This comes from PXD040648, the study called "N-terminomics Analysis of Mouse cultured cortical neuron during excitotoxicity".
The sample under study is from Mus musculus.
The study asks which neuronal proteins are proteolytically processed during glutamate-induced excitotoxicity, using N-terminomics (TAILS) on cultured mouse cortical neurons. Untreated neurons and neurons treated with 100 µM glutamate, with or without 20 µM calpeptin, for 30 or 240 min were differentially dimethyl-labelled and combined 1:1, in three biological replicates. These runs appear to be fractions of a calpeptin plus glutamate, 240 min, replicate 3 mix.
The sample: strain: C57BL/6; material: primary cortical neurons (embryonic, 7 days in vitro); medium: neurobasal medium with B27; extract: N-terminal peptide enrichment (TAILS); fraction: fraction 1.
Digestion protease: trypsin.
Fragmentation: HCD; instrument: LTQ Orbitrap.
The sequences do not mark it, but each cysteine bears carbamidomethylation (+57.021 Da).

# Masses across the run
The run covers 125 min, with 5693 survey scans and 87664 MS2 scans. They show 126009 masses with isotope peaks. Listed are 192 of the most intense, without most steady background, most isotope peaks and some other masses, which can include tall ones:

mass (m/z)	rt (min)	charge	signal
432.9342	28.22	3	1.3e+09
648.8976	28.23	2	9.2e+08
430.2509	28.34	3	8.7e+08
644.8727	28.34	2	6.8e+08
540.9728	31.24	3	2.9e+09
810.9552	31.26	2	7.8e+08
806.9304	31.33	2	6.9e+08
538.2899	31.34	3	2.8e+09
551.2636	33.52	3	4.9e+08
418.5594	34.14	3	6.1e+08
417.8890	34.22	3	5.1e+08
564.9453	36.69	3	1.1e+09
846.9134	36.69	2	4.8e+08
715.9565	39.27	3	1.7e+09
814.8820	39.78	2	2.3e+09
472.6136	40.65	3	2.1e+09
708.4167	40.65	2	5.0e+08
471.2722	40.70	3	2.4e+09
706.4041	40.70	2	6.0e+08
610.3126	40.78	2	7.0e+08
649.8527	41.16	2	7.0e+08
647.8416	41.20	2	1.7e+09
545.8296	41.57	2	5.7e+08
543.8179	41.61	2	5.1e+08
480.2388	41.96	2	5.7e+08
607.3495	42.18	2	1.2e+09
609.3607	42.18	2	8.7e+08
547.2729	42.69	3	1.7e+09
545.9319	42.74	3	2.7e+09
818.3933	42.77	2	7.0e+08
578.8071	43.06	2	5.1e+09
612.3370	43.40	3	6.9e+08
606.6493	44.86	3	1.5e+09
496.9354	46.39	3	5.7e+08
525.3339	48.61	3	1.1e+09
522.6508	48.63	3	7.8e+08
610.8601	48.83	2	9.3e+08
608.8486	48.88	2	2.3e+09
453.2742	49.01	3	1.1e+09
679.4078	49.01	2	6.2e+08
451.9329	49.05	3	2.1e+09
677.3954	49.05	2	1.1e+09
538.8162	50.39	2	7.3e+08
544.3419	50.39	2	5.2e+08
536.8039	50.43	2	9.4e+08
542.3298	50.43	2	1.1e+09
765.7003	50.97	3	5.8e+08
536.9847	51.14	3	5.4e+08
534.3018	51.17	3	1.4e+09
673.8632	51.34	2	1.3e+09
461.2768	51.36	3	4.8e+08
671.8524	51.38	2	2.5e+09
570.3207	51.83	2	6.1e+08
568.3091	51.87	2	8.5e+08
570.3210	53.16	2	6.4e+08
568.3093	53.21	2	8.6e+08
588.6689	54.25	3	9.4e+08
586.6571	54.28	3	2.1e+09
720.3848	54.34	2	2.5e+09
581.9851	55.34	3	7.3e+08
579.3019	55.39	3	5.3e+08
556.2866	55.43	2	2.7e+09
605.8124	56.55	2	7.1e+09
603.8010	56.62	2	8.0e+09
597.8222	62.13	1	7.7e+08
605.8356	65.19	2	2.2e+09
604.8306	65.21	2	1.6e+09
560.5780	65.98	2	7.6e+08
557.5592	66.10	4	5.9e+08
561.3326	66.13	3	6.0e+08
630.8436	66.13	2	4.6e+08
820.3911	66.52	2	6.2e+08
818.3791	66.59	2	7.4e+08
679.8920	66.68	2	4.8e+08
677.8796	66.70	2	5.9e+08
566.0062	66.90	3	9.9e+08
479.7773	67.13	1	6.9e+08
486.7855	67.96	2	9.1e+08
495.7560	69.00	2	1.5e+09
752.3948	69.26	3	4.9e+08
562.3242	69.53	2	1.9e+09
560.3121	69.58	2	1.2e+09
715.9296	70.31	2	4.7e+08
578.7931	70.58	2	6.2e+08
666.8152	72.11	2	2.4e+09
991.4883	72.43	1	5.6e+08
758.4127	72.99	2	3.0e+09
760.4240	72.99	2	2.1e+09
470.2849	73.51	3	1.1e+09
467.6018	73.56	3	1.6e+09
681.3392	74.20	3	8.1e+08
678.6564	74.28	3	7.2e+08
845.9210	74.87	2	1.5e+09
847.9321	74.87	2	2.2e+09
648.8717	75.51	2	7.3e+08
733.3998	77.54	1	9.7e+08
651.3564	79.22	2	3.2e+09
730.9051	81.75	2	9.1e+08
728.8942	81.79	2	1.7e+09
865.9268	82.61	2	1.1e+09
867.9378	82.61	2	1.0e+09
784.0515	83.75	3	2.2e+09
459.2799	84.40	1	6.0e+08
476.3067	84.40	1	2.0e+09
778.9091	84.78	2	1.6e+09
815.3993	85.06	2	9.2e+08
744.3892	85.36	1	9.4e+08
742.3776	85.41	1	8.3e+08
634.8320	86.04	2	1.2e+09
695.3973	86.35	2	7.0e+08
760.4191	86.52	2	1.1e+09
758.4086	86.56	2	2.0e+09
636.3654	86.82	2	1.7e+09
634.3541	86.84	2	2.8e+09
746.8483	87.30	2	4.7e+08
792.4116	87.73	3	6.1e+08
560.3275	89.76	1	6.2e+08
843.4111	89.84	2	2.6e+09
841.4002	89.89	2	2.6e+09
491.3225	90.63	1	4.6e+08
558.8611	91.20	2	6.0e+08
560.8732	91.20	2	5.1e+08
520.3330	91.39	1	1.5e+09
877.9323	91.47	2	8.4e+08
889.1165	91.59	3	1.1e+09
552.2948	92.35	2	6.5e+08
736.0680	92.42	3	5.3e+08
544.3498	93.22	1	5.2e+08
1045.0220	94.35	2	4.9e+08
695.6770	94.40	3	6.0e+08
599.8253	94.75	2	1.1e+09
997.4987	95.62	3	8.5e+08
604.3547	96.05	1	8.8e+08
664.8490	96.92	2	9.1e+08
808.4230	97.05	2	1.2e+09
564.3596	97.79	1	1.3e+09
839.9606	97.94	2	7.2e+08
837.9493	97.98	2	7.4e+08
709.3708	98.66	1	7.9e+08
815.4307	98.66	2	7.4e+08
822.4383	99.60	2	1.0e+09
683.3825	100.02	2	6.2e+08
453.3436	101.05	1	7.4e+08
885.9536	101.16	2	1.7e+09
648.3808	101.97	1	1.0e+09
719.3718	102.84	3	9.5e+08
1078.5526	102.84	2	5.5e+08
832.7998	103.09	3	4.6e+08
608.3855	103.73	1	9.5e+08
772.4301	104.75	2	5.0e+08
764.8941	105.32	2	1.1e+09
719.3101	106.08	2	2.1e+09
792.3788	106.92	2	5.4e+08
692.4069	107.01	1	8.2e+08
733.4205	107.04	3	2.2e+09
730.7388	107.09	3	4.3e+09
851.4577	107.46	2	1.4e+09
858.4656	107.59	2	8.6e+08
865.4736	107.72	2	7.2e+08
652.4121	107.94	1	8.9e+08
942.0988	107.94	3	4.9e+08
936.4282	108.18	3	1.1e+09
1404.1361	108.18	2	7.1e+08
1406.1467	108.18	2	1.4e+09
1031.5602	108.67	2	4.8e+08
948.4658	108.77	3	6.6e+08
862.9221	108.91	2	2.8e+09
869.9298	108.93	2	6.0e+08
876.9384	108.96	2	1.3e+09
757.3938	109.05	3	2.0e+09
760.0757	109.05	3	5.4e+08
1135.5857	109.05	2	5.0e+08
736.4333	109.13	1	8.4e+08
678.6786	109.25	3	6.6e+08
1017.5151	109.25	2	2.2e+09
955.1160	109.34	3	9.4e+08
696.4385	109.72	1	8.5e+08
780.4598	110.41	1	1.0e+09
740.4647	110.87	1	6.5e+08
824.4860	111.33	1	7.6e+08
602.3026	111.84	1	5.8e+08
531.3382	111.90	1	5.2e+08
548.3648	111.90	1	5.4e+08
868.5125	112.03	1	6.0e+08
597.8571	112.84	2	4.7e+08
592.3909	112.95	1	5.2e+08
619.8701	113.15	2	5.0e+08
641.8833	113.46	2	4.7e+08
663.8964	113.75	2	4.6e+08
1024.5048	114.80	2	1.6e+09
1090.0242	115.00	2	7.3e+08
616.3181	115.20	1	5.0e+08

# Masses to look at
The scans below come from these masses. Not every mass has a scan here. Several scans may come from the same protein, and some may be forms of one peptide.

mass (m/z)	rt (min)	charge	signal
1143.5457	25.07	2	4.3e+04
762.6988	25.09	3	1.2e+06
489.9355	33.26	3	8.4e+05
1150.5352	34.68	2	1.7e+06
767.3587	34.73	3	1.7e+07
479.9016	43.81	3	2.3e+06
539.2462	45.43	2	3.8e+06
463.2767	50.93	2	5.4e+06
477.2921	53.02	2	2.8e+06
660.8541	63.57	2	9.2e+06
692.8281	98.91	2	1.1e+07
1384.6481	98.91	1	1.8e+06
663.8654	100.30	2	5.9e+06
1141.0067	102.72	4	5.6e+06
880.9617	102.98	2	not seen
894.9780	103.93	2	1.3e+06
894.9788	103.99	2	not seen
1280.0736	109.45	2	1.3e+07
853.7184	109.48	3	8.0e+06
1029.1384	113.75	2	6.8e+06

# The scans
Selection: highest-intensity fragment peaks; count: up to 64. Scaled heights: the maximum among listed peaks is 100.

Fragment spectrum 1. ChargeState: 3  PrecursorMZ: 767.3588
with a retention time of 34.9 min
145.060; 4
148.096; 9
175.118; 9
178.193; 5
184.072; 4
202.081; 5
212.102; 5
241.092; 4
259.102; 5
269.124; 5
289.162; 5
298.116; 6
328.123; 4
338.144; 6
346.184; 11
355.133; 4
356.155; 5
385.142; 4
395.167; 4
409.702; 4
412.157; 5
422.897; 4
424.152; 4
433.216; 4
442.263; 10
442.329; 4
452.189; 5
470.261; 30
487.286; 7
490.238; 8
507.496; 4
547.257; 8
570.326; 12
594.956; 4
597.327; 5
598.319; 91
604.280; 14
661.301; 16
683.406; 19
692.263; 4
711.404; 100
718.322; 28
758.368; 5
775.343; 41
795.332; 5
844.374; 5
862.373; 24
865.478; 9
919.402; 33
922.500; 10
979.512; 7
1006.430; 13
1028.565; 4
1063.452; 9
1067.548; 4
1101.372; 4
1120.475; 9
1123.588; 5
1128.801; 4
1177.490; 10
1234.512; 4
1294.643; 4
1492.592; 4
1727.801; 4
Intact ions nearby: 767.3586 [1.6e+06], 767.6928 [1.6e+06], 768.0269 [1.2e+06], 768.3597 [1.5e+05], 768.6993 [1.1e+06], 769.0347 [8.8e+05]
Possible sequences:
1. AAEK(+70.04)QIPGGGSGGGGSGSGGGGGGSGGGR, probable
Source protein: Signal recognition particle subunit SRP68 (Srp68, Q8BMA6)
Ions assigned: 145.060 -> int(GS), 175.118 -> y1, 184.072 -> int(GGS-H2O), 202.081 -> int(GGS), 212.102 -> int(PGG), 259.102 -> int(GGGS), 269.124 -> int(PGGG), 289.162 -> y3, 346.184 -> y4, 356.155 -> int(PGGGS), 433.216 -> y5, 442.263 -> a4, 470.261 -> b4, 490.238 -> y6, 547.257 -> y7, 570.326 -> a5, 598.319 -> b5, 604.280 -> y8, 661.301 -> y9, 683.406 -> a6, 711.404 -> b6, 718.322 -> y10, 775.343 -> y11, 795.332 -> y23++, 844.374 -> y12-H2O, 862.373 -> y12, 865.478 -> b8, 919.402 -> y13, 922.500 -> b9, 979.512 -> b10, 1006.430 -> y14, 1063.452 -> y15, 1120.475 -> y16, 1123.588 -> b12, 1177.490 -> y17, 1234.512 -> y18, 1294.643 -> b15

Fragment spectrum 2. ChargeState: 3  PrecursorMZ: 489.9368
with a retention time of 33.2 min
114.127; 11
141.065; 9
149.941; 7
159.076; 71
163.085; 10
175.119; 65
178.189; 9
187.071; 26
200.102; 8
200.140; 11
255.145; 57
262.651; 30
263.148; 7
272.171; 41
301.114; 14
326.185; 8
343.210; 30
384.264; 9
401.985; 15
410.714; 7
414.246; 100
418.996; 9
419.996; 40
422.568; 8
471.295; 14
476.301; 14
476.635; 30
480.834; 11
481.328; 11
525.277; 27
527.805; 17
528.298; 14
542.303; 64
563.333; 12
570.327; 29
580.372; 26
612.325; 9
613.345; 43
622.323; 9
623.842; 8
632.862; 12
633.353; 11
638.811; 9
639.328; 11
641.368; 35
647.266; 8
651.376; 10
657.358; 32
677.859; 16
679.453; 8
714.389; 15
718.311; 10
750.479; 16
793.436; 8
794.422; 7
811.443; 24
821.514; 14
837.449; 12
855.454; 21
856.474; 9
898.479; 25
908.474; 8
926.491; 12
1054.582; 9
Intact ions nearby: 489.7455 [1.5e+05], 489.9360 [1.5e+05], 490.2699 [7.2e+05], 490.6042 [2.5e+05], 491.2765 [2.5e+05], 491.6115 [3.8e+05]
Possible sequences:
1. DANIK(+28.03)SPTAQAAPR, probable
Source protein: Isoform 6 of KH domain-containing RNA-binding protein QKI (Qki, Q9QYS9-6)
Ions assigned: 159.076 -> a2, 175.119 -> y1, 187.071 -> b2, 200.102 -> int(AQ), 255.145 -> y2-NH3, 263.148 -> y5-NH3++, 272.171 -> y2, 301.114 -> b3, 326.185 -> y3-NH3, 343.210 -> y3, 384.264 -> int(NIK(+28.03)), 414.246 -> y4, 471.295 -> int(NIK(+28.03)S), 525.277 -> y5-NH3, 527.805 -> y10++, 542.303 -> y5, 570.327 -> b5, 613.345 -> y6, 632.862 -> y12-NH3++, 641.368 -> y12++, 657.358 -> b6, 714.389 -> y7, 793.436 -> y8-H2O, 794.422 -> y8-NH3, 811.443 -> y8, 837.449 -> b8-H2O, 855.454 -> b8, 898.479 -> y9, 908.474 -> b9-H2O, 926.491 -> b9

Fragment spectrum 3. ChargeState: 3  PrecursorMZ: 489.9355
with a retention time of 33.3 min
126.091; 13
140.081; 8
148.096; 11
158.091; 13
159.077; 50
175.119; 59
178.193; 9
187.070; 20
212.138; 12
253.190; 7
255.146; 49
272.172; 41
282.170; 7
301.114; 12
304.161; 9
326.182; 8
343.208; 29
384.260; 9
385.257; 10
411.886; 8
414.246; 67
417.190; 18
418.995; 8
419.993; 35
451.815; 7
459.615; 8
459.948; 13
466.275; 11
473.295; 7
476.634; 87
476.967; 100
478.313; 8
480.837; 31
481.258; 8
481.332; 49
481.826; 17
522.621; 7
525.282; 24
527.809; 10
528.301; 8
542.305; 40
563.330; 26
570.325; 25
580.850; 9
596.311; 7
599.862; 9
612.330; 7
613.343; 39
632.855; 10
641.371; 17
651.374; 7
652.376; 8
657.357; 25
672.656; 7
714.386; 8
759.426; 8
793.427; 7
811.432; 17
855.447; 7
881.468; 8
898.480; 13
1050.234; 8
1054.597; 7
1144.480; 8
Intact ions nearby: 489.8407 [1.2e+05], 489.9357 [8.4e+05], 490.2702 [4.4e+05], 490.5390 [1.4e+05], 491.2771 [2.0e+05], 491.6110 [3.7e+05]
The same precursor as scan 2 and at about the same time. The peaks in common include that scan's y4, y5, y6, y7, y8, y9, y10++ and y12++.
Possible sequences:
1. DANIK(+28.03)SPTAQAAPR, probable
Source protein: Isoform 6 of KH domain-containing RNA-binding protein QKI (Qki, Q9QYS9-6)
Ions assigned: 158.091 -> y1-NH3, 159.077 -> a2, 175.119 -> y1, 187.070 -> b2, 255.146 -> y2-NH3, 272.172 -> y2, 301.114 -> b3, 326.182 -> y3-NH3, 343.208 -> y3, 384.260 -> int(NIK(+28.03)), 414.246 -> y4, 525.282 -> y5-NH3, 527.809 -> y10++, 542.305 -> y5, 570.325 -> b5, 596.311 -> y6-NH3, 613.343 -> y6, 632.855 -> y12-NH3++, 641.371 -> y12++, 657.357 -> b6, 714.386 -> y7, 793.427 -> y8-H2O, 811.432 -> y8, 855.447 -> b8, 898.480 -> y9, 1054.597 -> y10

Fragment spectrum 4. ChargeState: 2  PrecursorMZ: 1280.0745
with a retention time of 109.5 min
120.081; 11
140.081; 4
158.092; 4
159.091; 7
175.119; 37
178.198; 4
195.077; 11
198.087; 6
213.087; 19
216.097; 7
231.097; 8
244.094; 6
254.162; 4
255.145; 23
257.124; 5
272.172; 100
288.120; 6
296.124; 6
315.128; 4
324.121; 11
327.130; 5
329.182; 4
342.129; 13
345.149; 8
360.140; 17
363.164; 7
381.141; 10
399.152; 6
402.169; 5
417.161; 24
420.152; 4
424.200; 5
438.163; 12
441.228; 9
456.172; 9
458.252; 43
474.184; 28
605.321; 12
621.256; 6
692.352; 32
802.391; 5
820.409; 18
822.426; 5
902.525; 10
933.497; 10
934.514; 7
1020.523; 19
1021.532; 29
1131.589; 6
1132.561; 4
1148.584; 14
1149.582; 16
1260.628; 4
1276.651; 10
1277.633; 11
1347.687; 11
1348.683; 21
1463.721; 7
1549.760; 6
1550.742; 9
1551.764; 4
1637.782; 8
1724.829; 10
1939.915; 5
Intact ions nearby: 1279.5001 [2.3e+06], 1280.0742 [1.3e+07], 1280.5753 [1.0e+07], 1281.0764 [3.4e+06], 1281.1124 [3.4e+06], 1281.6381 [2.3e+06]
Possible sequences:
1. (+42.01)-STEGGFGGTSSSDAQQSLQSFWPR, secure
Source protein: Nuclear transcription factor Y subunit gamma (Nfyc, P70353)
Ions assigned: 120.081 -> imm(F), 158.092 -> y1-NH3, 159.091 -> imm(W), 175.119 -> y1, 198.087 -> int(QS-H2O), 213.087 -> b2-H2O, 216.097 -> int(QS), 231.097 -> b2, 244.094 -> int(EGG), 254.162 -> y2-H2O, 255.145 -> y2-NH3, 257.124 -> int(QQ), 272.172 -> y2, 288.120 -> int(TEG), 315.128 -> int(DAQ), 329.182 -> int(QSL), 342.129 -> b3-H2O, 360.140 -> b3, 363.164 -> int(QSF), 399.152 -> b4-H2O, 417.161 -> b4, 441.228 -> y3-NH3, 456.172 -> b5-H2O, 458.252 -> y3, 474.184 -> b5, 605.321 -> y4, 621.256 -> b6, 692.352 -> y5, 802.391 -> y6-H2O, 820.409 -> y6, 933.497 -> y7, 1020.523 -> y8, 1148.584 -> y9, 1149.582 -> y9 isotope, 1276.651 -> y10, 1347.687 -> y11, 1549.760 -> y13

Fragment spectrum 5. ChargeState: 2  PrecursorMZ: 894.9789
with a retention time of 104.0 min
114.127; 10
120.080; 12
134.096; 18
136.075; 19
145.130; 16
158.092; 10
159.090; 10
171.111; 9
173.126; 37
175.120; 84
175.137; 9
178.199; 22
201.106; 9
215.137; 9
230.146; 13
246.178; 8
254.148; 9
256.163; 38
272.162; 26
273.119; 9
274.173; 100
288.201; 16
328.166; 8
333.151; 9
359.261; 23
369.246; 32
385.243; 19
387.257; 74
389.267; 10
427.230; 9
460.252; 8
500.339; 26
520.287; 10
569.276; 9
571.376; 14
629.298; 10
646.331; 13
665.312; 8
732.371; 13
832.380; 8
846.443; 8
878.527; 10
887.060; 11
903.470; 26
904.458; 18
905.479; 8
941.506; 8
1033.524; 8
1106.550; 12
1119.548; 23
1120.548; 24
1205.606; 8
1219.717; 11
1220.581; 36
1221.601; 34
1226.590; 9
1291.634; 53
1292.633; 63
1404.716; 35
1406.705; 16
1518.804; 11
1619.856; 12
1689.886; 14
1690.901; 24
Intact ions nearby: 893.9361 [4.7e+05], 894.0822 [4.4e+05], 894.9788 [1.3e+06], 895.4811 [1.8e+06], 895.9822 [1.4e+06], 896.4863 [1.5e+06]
Possible sequences:
1. (+28.03)-AATIIATSEGSLWGLDR, probable
Source protein: cAMP-dependent protein kinase type II-alpha regulatory subunit (Prkar2a, Q8K1M3)
Ions assigned: 158.092 -> y1-NH3, 159.090 -> imm(W), 171.111 -> b2, 175.120 -> y1, 254.148 -> b3-H2O, 272.162 -> b3, 273.119 -> y2-NH3, 385.243 -> b4, 460.252 -> y4, 629.298 -> y5-NH3, 646.331 -> y5, 846.443 -> y7, 903.470 -> y8, 1119.548 -> y10, 1120.548 -> y10 isotope, 1220.581 -> y11, 1291.634 -> y12, 1292.633 -> y12 isotope, 1404.716 -> y13, 1689.886 -> y16, 1690.901 -> y16 isotope

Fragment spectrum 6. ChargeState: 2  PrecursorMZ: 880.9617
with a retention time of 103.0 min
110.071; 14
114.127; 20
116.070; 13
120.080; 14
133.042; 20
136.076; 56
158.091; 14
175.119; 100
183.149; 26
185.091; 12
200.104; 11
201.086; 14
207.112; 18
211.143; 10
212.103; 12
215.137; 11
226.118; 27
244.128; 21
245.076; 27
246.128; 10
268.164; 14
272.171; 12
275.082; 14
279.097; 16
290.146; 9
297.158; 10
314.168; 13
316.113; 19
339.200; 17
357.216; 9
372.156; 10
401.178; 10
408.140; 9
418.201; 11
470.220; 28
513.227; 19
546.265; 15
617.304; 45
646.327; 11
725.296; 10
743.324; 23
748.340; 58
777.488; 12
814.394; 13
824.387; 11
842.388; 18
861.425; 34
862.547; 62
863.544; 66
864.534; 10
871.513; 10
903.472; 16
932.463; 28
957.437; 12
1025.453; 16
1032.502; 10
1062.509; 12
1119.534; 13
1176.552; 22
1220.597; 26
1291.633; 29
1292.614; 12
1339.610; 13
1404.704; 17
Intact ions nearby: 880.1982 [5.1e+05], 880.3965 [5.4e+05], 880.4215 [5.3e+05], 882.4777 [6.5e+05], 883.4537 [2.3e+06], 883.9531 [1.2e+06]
Against scan 5, this peptide measures about 28.03 Da lighter. The peaks in common include scan 5's y1, y5, y8, y10, y11, y12 and y13. Shifted by that mass: scan 5's b3 to 244.128, b4 to 357.216.
Possible sequences:
1. AATIIATSEGSLWGLDR, secure
Source protein: cAMP-dependent protein kinase type II-alpha regulatory subunit (Prkar2a, Q8K1M3)
Ions assigned: 158.091 -> y1-NH3, 175.119 -> y1, 226.118 -> b3-H2O, 244.128 -> b3, 290.146 -> y2, 339.200 -> b4-H2O, 357.216 -> b4, 646.327 -> y5, 903.472 -> y8, 1032.502 -> y9, 1119.534 -> y10, 1220.597 -> y11, 1291.633 -> y12, 1404.704 -> y13

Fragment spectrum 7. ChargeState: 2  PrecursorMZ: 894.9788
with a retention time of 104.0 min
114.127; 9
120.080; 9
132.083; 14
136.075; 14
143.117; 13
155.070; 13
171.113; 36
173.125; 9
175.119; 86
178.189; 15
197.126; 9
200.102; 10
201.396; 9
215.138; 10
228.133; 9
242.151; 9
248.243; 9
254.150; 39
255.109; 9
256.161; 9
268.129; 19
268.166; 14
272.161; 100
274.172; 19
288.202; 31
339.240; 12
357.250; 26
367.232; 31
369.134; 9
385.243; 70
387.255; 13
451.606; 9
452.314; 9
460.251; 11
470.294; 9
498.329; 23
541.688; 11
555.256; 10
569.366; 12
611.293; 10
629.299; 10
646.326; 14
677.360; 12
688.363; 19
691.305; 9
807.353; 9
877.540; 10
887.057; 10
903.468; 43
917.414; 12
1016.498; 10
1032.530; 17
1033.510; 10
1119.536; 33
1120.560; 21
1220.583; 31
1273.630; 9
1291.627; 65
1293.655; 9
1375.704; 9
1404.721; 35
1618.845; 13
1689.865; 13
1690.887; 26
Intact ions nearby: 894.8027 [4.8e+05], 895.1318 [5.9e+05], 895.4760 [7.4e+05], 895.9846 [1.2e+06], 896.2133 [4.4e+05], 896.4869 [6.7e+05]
The same precursor as scan 5 and at about the same time. Shared peaks include scan 5's y4, y5, y8, y10, y11, y12, y13 and y16.
Possible sequences:
1. (+28.03)-AATIIATSEGSLWGLDR, probable
Source protein: cAMP-dependent protein kinase type II-alpha regulatory subunit (Prkar2a, Q8K1M3)
Ions assigned: 143.117 -> a2, 171.113 -> b2, 175.119 -> y1, 197.126 -> int(TI-H2O), 215.138 -> int(TI), 254.150 -> b3-H2O, 272.161 -> b3, 357.250 -> a4, 367.232 -> b4-H2O, 385.243 -> b4, 460.251 -> y4, 498.329 -> b5, 569.366 -> b6, 629.299 -> y5-NH3, 646.326 -> y5, 903.468 -> y8, 1119.536 -> y10, 1220.583 -> y11, 1291.627 -> y12, 1404.721 -> y13, 1618.845 -> y15, 1689.865 -> y16

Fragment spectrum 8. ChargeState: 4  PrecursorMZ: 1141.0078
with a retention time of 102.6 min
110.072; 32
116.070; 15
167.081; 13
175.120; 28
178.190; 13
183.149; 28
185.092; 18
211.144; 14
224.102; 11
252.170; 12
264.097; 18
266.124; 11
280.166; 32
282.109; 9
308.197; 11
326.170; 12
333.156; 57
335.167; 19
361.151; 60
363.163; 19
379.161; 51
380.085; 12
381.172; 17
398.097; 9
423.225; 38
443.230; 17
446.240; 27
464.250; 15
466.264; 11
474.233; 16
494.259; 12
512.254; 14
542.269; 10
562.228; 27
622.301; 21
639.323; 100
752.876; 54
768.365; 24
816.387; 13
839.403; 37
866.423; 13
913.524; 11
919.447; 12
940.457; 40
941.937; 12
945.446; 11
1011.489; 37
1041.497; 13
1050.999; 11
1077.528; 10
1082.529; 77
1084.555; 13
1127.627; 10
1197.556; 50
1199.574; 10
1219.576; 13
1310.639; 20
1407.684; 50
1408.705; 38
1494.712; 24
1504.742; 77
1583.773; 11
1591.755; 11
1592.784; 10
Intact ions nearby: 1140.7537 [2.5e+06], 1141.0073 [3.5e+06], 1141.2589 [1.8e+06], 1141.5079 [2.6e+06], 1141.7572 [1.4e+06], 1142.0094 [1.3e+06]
Possible sequences: no reliable match

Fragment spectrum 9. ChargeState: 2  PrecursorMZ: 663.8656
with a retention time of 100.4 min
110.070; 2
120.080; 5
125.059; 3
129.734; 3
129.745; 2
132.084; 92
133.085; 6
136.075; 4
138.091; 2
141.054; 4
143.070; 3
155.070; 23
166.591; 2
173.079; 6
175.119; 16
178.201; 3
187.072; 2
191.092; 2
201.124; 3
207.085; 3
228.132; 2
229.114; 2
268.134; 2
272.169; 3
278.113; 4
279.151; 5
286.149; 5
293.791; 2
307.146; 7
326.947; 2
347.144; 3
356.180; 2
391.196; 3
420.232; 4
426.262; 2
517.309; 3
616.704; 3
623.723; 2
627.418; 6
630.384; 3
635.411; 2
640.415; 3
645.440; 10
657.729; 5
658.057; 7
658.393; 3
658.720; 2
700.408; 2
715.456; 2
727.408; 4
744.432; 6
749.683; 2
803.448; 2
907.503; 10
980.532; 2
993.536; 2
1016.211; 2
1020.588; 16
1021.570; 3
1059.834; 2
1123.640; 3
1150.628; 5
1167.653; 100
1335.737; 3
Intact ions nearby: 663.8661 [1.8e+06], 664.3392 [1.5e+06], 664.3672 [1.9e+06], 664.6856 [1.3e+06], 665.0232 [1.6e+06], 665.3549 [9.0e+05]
Possible sequences:
1. (+28.03)-MFLYNLTLQR, probable
Source protein: Splicing factor 3B subunit 3 (Sf3b3, Q921M3)
Ions assigned: 120.080 -> imm(F), 132.084 -> a1, 136.075 -> imm(Y), 175.119 -> y1, 278.113 -> int(YN), 279.151 -> a2, 286.149 -> y2-NH3, 307.146 -> b2, 391.196 -> int(LYN), 420.232 -> b3, 517.309 -> y4, 630.384 -> y5, 727.408 -> y6-NH3, 744.432 -> y6, 907.503 -> y7, 1020.588 -> y8, 1150.628 -> y9-NH3, 1167.653 -> y9

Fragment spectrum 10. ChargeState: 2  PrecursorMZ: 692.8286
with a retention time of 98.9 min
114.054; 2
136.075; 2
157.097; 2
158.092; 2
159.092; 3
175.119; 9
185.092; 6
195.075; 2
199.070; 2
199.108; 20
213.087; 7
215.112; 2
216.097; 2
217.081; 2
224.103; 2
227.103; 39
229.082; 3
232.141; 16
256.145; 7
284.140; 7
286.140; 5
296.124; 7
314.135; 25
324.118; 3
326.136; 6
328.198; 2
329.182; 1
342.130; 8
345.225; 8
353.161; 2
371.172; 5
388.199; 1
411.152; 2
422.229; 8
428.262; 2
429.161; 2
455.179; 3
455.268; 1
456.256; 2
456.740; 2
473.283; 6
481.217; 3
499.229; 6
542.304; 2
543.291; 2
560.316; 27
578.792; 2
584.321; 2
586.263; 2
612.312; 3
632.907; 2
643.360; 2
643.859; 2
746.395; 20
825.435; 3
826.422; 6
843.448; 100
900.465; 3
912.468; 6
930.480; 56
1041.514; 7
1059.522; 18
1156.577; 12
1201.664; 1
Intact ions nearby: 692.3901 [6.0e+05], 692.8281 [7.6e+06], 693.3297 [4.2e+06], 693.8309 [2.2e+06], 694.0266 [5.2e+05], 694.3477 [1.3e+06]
Possible sequences:
1. (+42.01)-ADPESPWSQIGR, secure
Source protein: StAR-related lipid transfer protein 4 (Stard4, Q99JV5)
Ions assigned: 114.054 -> b1, 157.097 -> int(SP-CO), 158.092 -> y1-NH3, 159.092 -> imm(W), 175.119 -> y1, 185.092 -> int(SP), 199.070 -> int(ES-H2O), 199.108 -> int(PE-CO), 213.087 -> int(DP), 215.112 -> y2-NH3, 216.097 -> int(SQ), 217.081 -> int(ES), 227.103 -> int(PE), 229.082 -> b2, 232.141 -> y2, 256.145 -> int(PW-CO), 284.140 -> int(PW), 296.124 -> int(PES-H2O), 314.135 -> int(PES), 324.118 -> int(DPE-H2O), 326.136 -> b3, 328.198 -> y3-NH3, 329.182 -> int(SQI), 342.130 -> int(DPE), 345.225 -> y3, 353.161 -> int(SPW-H2O), 371.172 -> int(SPW), 422.229 -> y7++, 429.161 -> int(DPES), 455.179 -> b4, 456.256 -> y4-NH3, 456.740 -> y8-H2O++, 473.283 -> y4, 499.229 -> int(PWSQ), 542.304 -> y5-H2O, 543.291 -> y5-NH3, 560.316 -> y5, 578.792 -> y10++, 612.312 -> int(PWSQI), 746.395 -> y6, 825.435 -> y7-H2O, 826.422 -> y7-NH3, 843.448 -> y7, 912.468 -> y8-H2O, 930.480 -> y8, 1041.514 -> y9-H2O, 1059.522 -> y9, 1156.577 -> y10

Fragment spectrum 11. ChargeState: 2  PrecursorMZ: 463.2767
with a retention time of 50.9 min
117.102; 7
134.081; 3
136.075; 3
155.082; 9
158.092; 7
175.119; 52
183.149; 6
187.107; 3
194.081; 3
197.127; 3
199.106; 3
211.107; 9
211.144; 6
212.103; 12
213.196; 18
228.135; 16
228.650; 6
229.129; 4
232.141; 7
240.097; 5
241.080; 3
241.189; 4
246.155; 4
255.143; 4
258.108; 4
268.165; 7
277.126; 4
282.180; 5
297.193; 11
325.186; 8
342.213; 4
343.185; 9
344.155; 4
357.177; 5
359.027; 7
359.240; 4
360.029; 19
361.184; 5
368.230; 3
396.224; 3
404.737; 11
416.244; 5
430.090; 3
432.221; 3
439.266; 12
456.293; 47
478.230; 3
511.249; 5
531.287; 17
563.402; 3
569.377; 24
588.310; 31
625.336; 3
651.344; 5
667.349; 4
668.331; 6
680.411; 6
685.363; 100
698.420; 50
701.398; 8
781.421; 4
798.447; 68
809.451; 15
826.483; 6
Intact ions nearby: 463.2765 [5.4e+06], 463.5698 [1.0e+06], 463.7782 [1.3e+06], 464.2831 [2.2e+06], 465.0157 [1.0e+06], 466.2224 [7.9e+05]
Possible sequences:
1. VQELPLAR, secure
Source protein: Nuclear transcription factor Y subunit gamma (Nfyc, P70353)
Ions assigned: 158.092 -> y1-NH3, 175.119 -> y1, 211.107 -> b2-NH3, 228.135 -> b2, 228.650 -> y4++, 229.129 -> y2-NH3, 246.155 -> y2, 282.180 -> int(PLA), 342.213 -> y3-NH3, 357.177 -> b3, 359.240 -> y3, 404.737 -> y7-H2O++, 439.266 -> y4-NH3, 456.293 -> y4, 569.377 -> y5, 698.420 -> y6, 809.451 -> y7-NH3, 826.483 -> y7

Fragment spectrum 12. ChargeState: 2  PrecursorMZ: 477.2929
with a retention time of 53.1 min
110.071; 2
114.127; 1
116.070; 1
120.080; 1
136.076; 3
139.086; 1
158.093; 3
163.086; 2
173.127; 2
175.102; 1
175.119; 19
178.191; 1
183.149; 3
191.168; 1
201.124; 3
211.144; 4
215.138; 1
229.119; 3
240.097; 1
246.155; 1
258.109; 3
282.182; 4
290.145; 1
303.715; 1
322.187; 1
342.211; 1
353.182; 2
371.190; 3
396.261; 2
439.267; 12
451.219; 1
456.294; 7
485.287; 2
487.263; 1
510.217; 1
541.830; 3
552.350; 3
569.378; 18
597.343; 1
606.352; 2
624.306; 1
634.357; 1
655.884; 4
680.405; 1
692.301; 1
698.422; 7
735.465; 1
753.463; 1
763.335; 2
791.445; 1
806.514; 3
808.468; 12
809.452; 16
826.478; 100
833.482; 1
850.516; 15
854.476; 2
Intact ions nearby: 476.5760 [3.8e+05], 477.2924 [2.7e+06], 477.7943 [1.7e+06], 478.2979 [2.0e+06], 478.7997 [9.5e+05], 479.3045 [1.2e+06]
Relative to scan 11, this peptide measures about 28.03 Da heavier. Shared peaks include scan 11's y1, y2, y4, y5, y6 and y7.
Possible sequences:
1. (+28.03)-VQELPLAR, probable
Source protein: Nuclear transcription factor Y subunit gamma (Nfyc, P70353)
Ions assigned: 158.093 -> y1-NH3, 175.119 -> y1, 183.149 -> int(LP-CO), 211.144 -> int(LP), 240.097 -> int(QE-H2O), 246.155 -> y2, 258.109 -> int(QE), 282.182 -> int(PLA), 342.211 -> y3-NH3, 353.182 -> int(QEL-H2O), 371.190 -> int(QEL), 439.267 -> y4-NH3, 456.294 -> y4, 552.350 -> y5-NH3, 569.378 -> y5, 680.405 -> y6-H2O, 698.422 -> y6, 808.468 -> y7-H2O, 809.452 -> y7-NH3, 826.478 -> y7

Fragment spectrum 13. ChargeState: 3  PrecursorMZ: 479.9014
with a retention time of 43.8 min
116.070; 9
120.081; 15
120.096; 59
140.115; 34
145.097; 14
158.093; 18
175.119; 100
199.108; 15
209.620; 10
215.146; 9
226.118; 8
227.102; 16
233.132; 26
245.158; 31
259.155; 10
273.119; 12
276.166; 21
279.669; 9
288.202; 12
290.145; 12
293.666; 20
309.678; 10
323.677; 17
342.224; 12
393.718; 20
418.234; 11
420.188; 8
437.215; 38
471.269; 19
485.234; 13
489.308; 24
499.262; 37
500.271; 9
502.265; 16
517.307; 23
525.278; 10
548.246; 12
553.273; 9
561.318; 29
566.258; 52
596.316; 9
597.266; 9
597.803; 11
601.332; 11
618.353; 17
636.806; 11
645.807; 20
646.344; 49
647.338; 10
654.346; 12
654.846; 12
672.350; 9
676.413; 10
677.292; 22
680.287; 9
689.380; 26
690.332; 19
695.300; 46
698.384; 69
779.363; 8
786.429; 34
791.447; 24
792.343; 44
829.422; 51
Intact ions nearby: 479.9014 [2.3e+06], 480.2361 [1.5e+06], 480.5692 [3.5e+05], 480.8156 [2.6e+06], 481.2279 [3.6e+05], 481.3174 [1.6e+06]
Possible sequences:
1. (+32.06)-DGRGVEPEEFDR, probable
Source protein: PHD finger protein 24 (Phf24, Q80TL4)
Ions assigned: 120.081 -> imm(F), 120.096 -> a1, 158.093 -> y1-NH3, 175.119 -> y1, 199.108 -> int(EP-CO), 209.620 -> b4++, 227.102 -> int(EP), 259.155 -> b5++, 273.119 -> y2-NH3, 290.145 -> y2, 323.677 -> b6++, 418.234 -> b4, 420.188 -> y3-NH3, 437.215 -> y3, 489.308 -> a5, 500.271 -> b5-NH3, 517.307 -> b5, 548.246 -> y4-H2O, 566.258 -> y4, 618.353 -> a6, 636.806 -> y11-H2O++, 645.807 -> y11++, 646.344 -> b6, 677.292 -> y5-H2O, 695.300 -> y5, 792.343 -> y6

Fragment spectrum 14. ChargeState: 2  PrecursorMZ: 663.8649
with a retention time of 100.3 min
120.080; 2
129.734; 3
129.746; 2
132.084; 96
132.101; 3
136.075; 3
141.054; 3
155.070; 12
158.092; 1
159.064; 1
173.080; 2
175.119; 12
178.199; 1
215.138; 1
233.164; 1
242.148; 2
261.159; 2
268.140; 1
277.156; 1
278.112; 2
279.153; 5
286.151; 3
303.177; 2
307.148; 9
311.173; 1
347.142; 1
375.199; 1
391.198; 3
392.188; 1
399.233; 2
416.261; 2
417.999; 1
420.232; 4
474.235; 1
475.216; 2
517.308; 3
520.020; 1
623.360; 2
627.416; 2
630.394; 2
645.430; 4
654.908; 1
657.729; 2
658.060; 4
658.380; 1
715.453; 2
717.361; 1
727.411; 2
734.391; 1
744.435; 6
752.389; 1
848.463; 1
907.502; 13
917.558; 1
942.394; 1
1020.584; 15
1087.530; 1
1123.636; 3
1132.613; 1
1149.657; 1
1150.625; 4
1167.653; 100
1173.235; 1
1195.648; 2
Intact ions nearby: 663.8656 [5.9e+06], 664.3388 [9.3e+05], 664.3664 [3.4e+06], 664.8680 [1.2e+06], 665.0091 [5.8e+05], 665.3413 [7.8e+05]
The same precursor as scan 9 and at about the same time. Shared peaks include that scan's b3, y1, y4, y5, y6, y7, y8 and y9.
Possible sequences:
1. (+28.03)-MFLYNLTLQR, probable
Source protein: Splicing factor 3B subunit 3 (Sf3b3, Q921M3)
Ions assigned: 120.080 -> imm(F), 132.084 -> a1, 136.075 -> imm(Y), 158.092 -> y1-NH3, 175.119 -> y1, 215.138 -> int(LT), 233.164 -> int(FL-CO), 242.148 -> int(LQ), 261.159 -> int(FL), 277.156 -> int(LY), 278.112 -> int(YN), 279.153 -> a2, 286.151 -> y2-NH3, 303.177 -> y2, 307.148 -> b2, 391.198 -> int(LYN), 399.233 -> y3-NH3, 416.261 -> y3, 420.232 -> b3, 517.308 -> y4, 630.394 -> y5, 727.411 -> y6-NH3, 744.435 -> y6, 907.502 -> y7, 1020.584 -> y8, 1150.625 -> y9-NH3, 1167.653 -> y9

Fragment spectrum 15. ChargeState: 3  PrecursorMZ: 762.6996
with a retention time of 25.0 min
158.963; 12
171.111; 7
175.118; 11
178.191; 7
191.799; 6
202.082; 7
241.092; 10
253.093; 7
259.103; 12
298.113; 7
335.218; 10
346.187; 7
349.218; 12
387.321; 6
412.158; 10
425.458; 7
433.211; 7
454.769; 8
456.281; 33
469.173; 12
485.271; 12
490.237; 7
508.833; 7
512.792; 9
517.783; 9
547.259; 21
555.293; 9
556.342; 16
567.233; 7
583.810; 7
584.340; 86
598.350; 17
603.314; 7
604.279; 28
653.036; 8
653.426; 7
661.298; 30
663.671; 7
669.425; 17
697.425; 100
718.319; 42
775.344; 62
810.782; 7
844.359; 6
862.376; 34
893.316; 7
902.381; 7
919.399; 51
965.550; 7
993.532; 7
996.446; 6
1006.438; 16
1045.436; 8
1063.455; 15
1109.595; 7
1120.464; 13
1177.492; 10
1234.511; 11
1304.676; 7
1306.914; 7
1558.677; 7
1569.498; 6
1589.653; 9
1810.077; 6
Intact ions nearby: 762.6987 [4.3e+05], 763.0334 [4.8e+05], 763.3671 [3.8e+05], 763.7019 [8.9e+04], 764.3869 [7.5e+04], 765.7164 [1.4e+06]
Against scan 1, this peptide measures about 13.98 Da lighter. Recurring here: scan 1's y11, y12, y13, y14, y15, y16, y17 and y18. Moved by the same mass: scan 1's b4 to 456.281, b5 to 584.340, b6 to 697.425, b10 to 965.550, b12 to 1109.595.
Possible sequences:
1. (+28.03)-AAEK(+28.03)QIPGGGSGGGGSGSGGGGGGSGGGR, probable
Source protein: Signal recognition particle subunit SRP68 (Srp68, Q8BMA6)
Ions assigned: 171.111 -> b2, 175.118 -> y1, 202.082 -> int(GGS), 259.103 -> int(GGGS), 346.187 -> y4, 349.218 -> b6++, 433.211 -> y5, 454.769 -> b9++, 456.281 -> b4, 485.271 -> int(AEK(+28.03)Q), 490.237 -> y6, 517.783 -> b11-H2O++, 547.259 -> y7, 555.293 -> b12++, 556.342 -> a5, 583.810 -> b13++, 584.340 -> b5, 603.314 -> b14-H2O++, 604.279 -> y8, 661.298 -> y9, 669.425 -> a6, 697.425 -> b6, 718.319 -> y10, 775.344 -> y11, 844.359 -> y12-H2O, 862.376 -> y12, 902.381 -> y13-NH3, 919.399 -> y13, 965.550 -> b10, 1006.438 -> y14, 1045.436 -> y15-H2O, 1063.455 -> y15, 1109.595 -> b12, 1120.464 -> y16, 1177.492 -> y17, 1234.511 -> y18, 1589.653 -> y23

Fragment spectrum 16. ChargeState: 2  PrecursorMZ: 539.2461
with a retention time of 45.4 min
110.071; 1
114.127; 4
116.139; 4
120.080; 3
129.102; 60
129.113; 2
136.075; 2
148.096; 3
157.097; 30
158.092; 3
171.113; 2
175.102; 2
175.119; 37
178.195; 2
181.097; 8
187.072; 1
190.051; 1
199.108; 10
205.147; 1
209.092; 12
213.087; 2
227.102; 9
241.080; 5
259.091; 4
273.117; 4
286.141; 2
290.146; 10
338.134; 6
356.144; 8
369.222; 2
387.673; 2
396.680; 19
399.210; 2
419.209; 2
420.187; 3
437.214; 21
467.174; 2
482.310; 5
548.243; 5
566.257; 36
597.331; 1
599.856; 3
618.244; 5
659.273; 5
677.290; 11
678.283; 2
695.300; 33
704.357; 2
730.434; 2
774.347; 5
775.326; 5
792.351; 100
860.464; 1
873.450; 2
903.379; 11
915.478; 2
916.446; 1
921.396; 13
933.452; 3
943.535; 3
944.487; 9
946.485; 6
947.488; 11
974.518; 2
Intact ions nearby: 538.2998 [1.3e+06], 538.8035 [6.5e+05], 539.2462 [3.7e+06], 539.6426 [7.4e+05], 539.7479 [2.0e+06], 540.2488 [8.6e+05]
Relative to scan 13, the neutral mass is about 360.20 Da lighter. Shared peaks include that scan's y1, y2, y3, y4, y5 and y6. Moved by the same mass: scan 13's b5 to 157.097 (b2 here), b6 to 286.141 (b3 here).
Possible sequences:
1. GVEPEEFDR, secure
Source protein: PHD finger protein 24 (Phf24, Q80TL4)
Ions assigned: 120.080 -> imm(F), 129.102 -> a2, 129.113 -> imm(R), 157.097 -> b2, 158.092 -> y1-NH3, 175.119 -> y1, 199.108 -> int(EP-CO), 209.092 -> int(EP-H2O), 227.102 -> int(EP), 241.080 -> int(EE-H2O), 259.091 -> int(EE), 273.117 -> y2-NH3, 286.141 -> b3, 290.146 -> y2, 338.134 -> int(EPE-H2O), 356.144 -> int(EPE), 387.673 -> y6-H2O++, 396.680 -> y6++, 419.209 -> y3-H2O, 420.187 -> y3-NH3, 437.214 -> y3, 548.243 -> y4-H2O, 566.257 -> y4, 618.244 -> int(PEEFD), 677.290 -> y5-H2O, 695.300 -> y5, 774.347 -> y6-H2O, 775.326 -> y6-NH3, 792.351 -> y6, 903.379 -> b8, 921.396 -> y7

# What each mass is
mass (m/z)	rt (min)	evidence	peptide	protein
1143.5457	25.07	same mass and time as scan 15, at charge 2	(+28.03)-AAEK(+28.03)QIPGGGSGGGGSGSGGGGGGSGGGR	Srp68
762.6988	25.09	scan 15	(+28.03)-AAEK(+28.03)QIPGGGSGGGGSGSGGGGGGSGGGR	Srp68
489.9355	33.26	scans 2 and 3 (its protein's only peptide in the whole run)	DANIK(+28.03)SPTAQAAPR	Qki (rests on one peptide)
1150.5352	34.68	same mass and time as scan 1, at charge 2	AAEK(+70.04)QIPGGGSGGGGSGSGGGGGGSGGGR	Srp68
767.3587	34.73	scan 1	AAEK(+70.04)QIPGGGSGGGGSGSGGGGGGSGGGR	Srp68
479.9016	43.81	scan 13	(+32.06)-DGRGVEPEEFDR	Phf24
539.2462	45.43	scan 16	GVEPEEFDR	Phf24
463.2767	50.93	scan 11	VQELPLAR	Nfyc
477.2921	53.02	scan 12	(+28.03)-VQELPLAR	Nfyc
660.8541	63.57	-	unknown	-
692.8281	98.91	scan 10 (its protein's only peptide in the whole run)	(+42.01)-ADPESPWSQIGR	Stard4 (rests on one peptide)
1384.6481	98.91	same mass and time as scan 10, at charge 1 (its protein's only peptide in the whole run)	(+42.01)-ADPESPWSQIGR	Stard4 (rests on one peptide)
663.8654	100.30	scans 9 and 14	(+28.03)-MFLYNLTLQR	Sf3b3
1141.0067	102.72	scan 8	unknown	-
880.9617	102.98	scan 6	AATIIATSEGSLWGLDR	Prkar2a
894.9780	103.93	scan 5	(+28.03)-AATIIATSEGSLWGLDR	Prkar2a
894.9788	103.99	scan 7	(+28.03)-AATIIATSEGSLWGLDR	Prkar2a
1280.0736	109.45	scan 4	(+42.01)-STEGGFGGTSSSDAQQSLQSFWPR	Nfyc
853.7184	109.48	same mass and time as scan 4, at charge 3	(+42.01)-STEGGFGGTSSSDAQQSLQSFWPR	Nfyc
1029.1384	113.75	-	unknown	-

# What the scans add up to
- Scans 4, 11 and 12: 2 peptides of Nuclear transcription factor Y subunit gamma (Nfyc, P70353). These scans cover residues 2-25 and 40-47 of its 335 residues.
- Scans 13 and 16: 2 peptides of PHD finger protein 24 (Phf24, Q80TL4). These scans cover residues 84-95 of its 400 residues.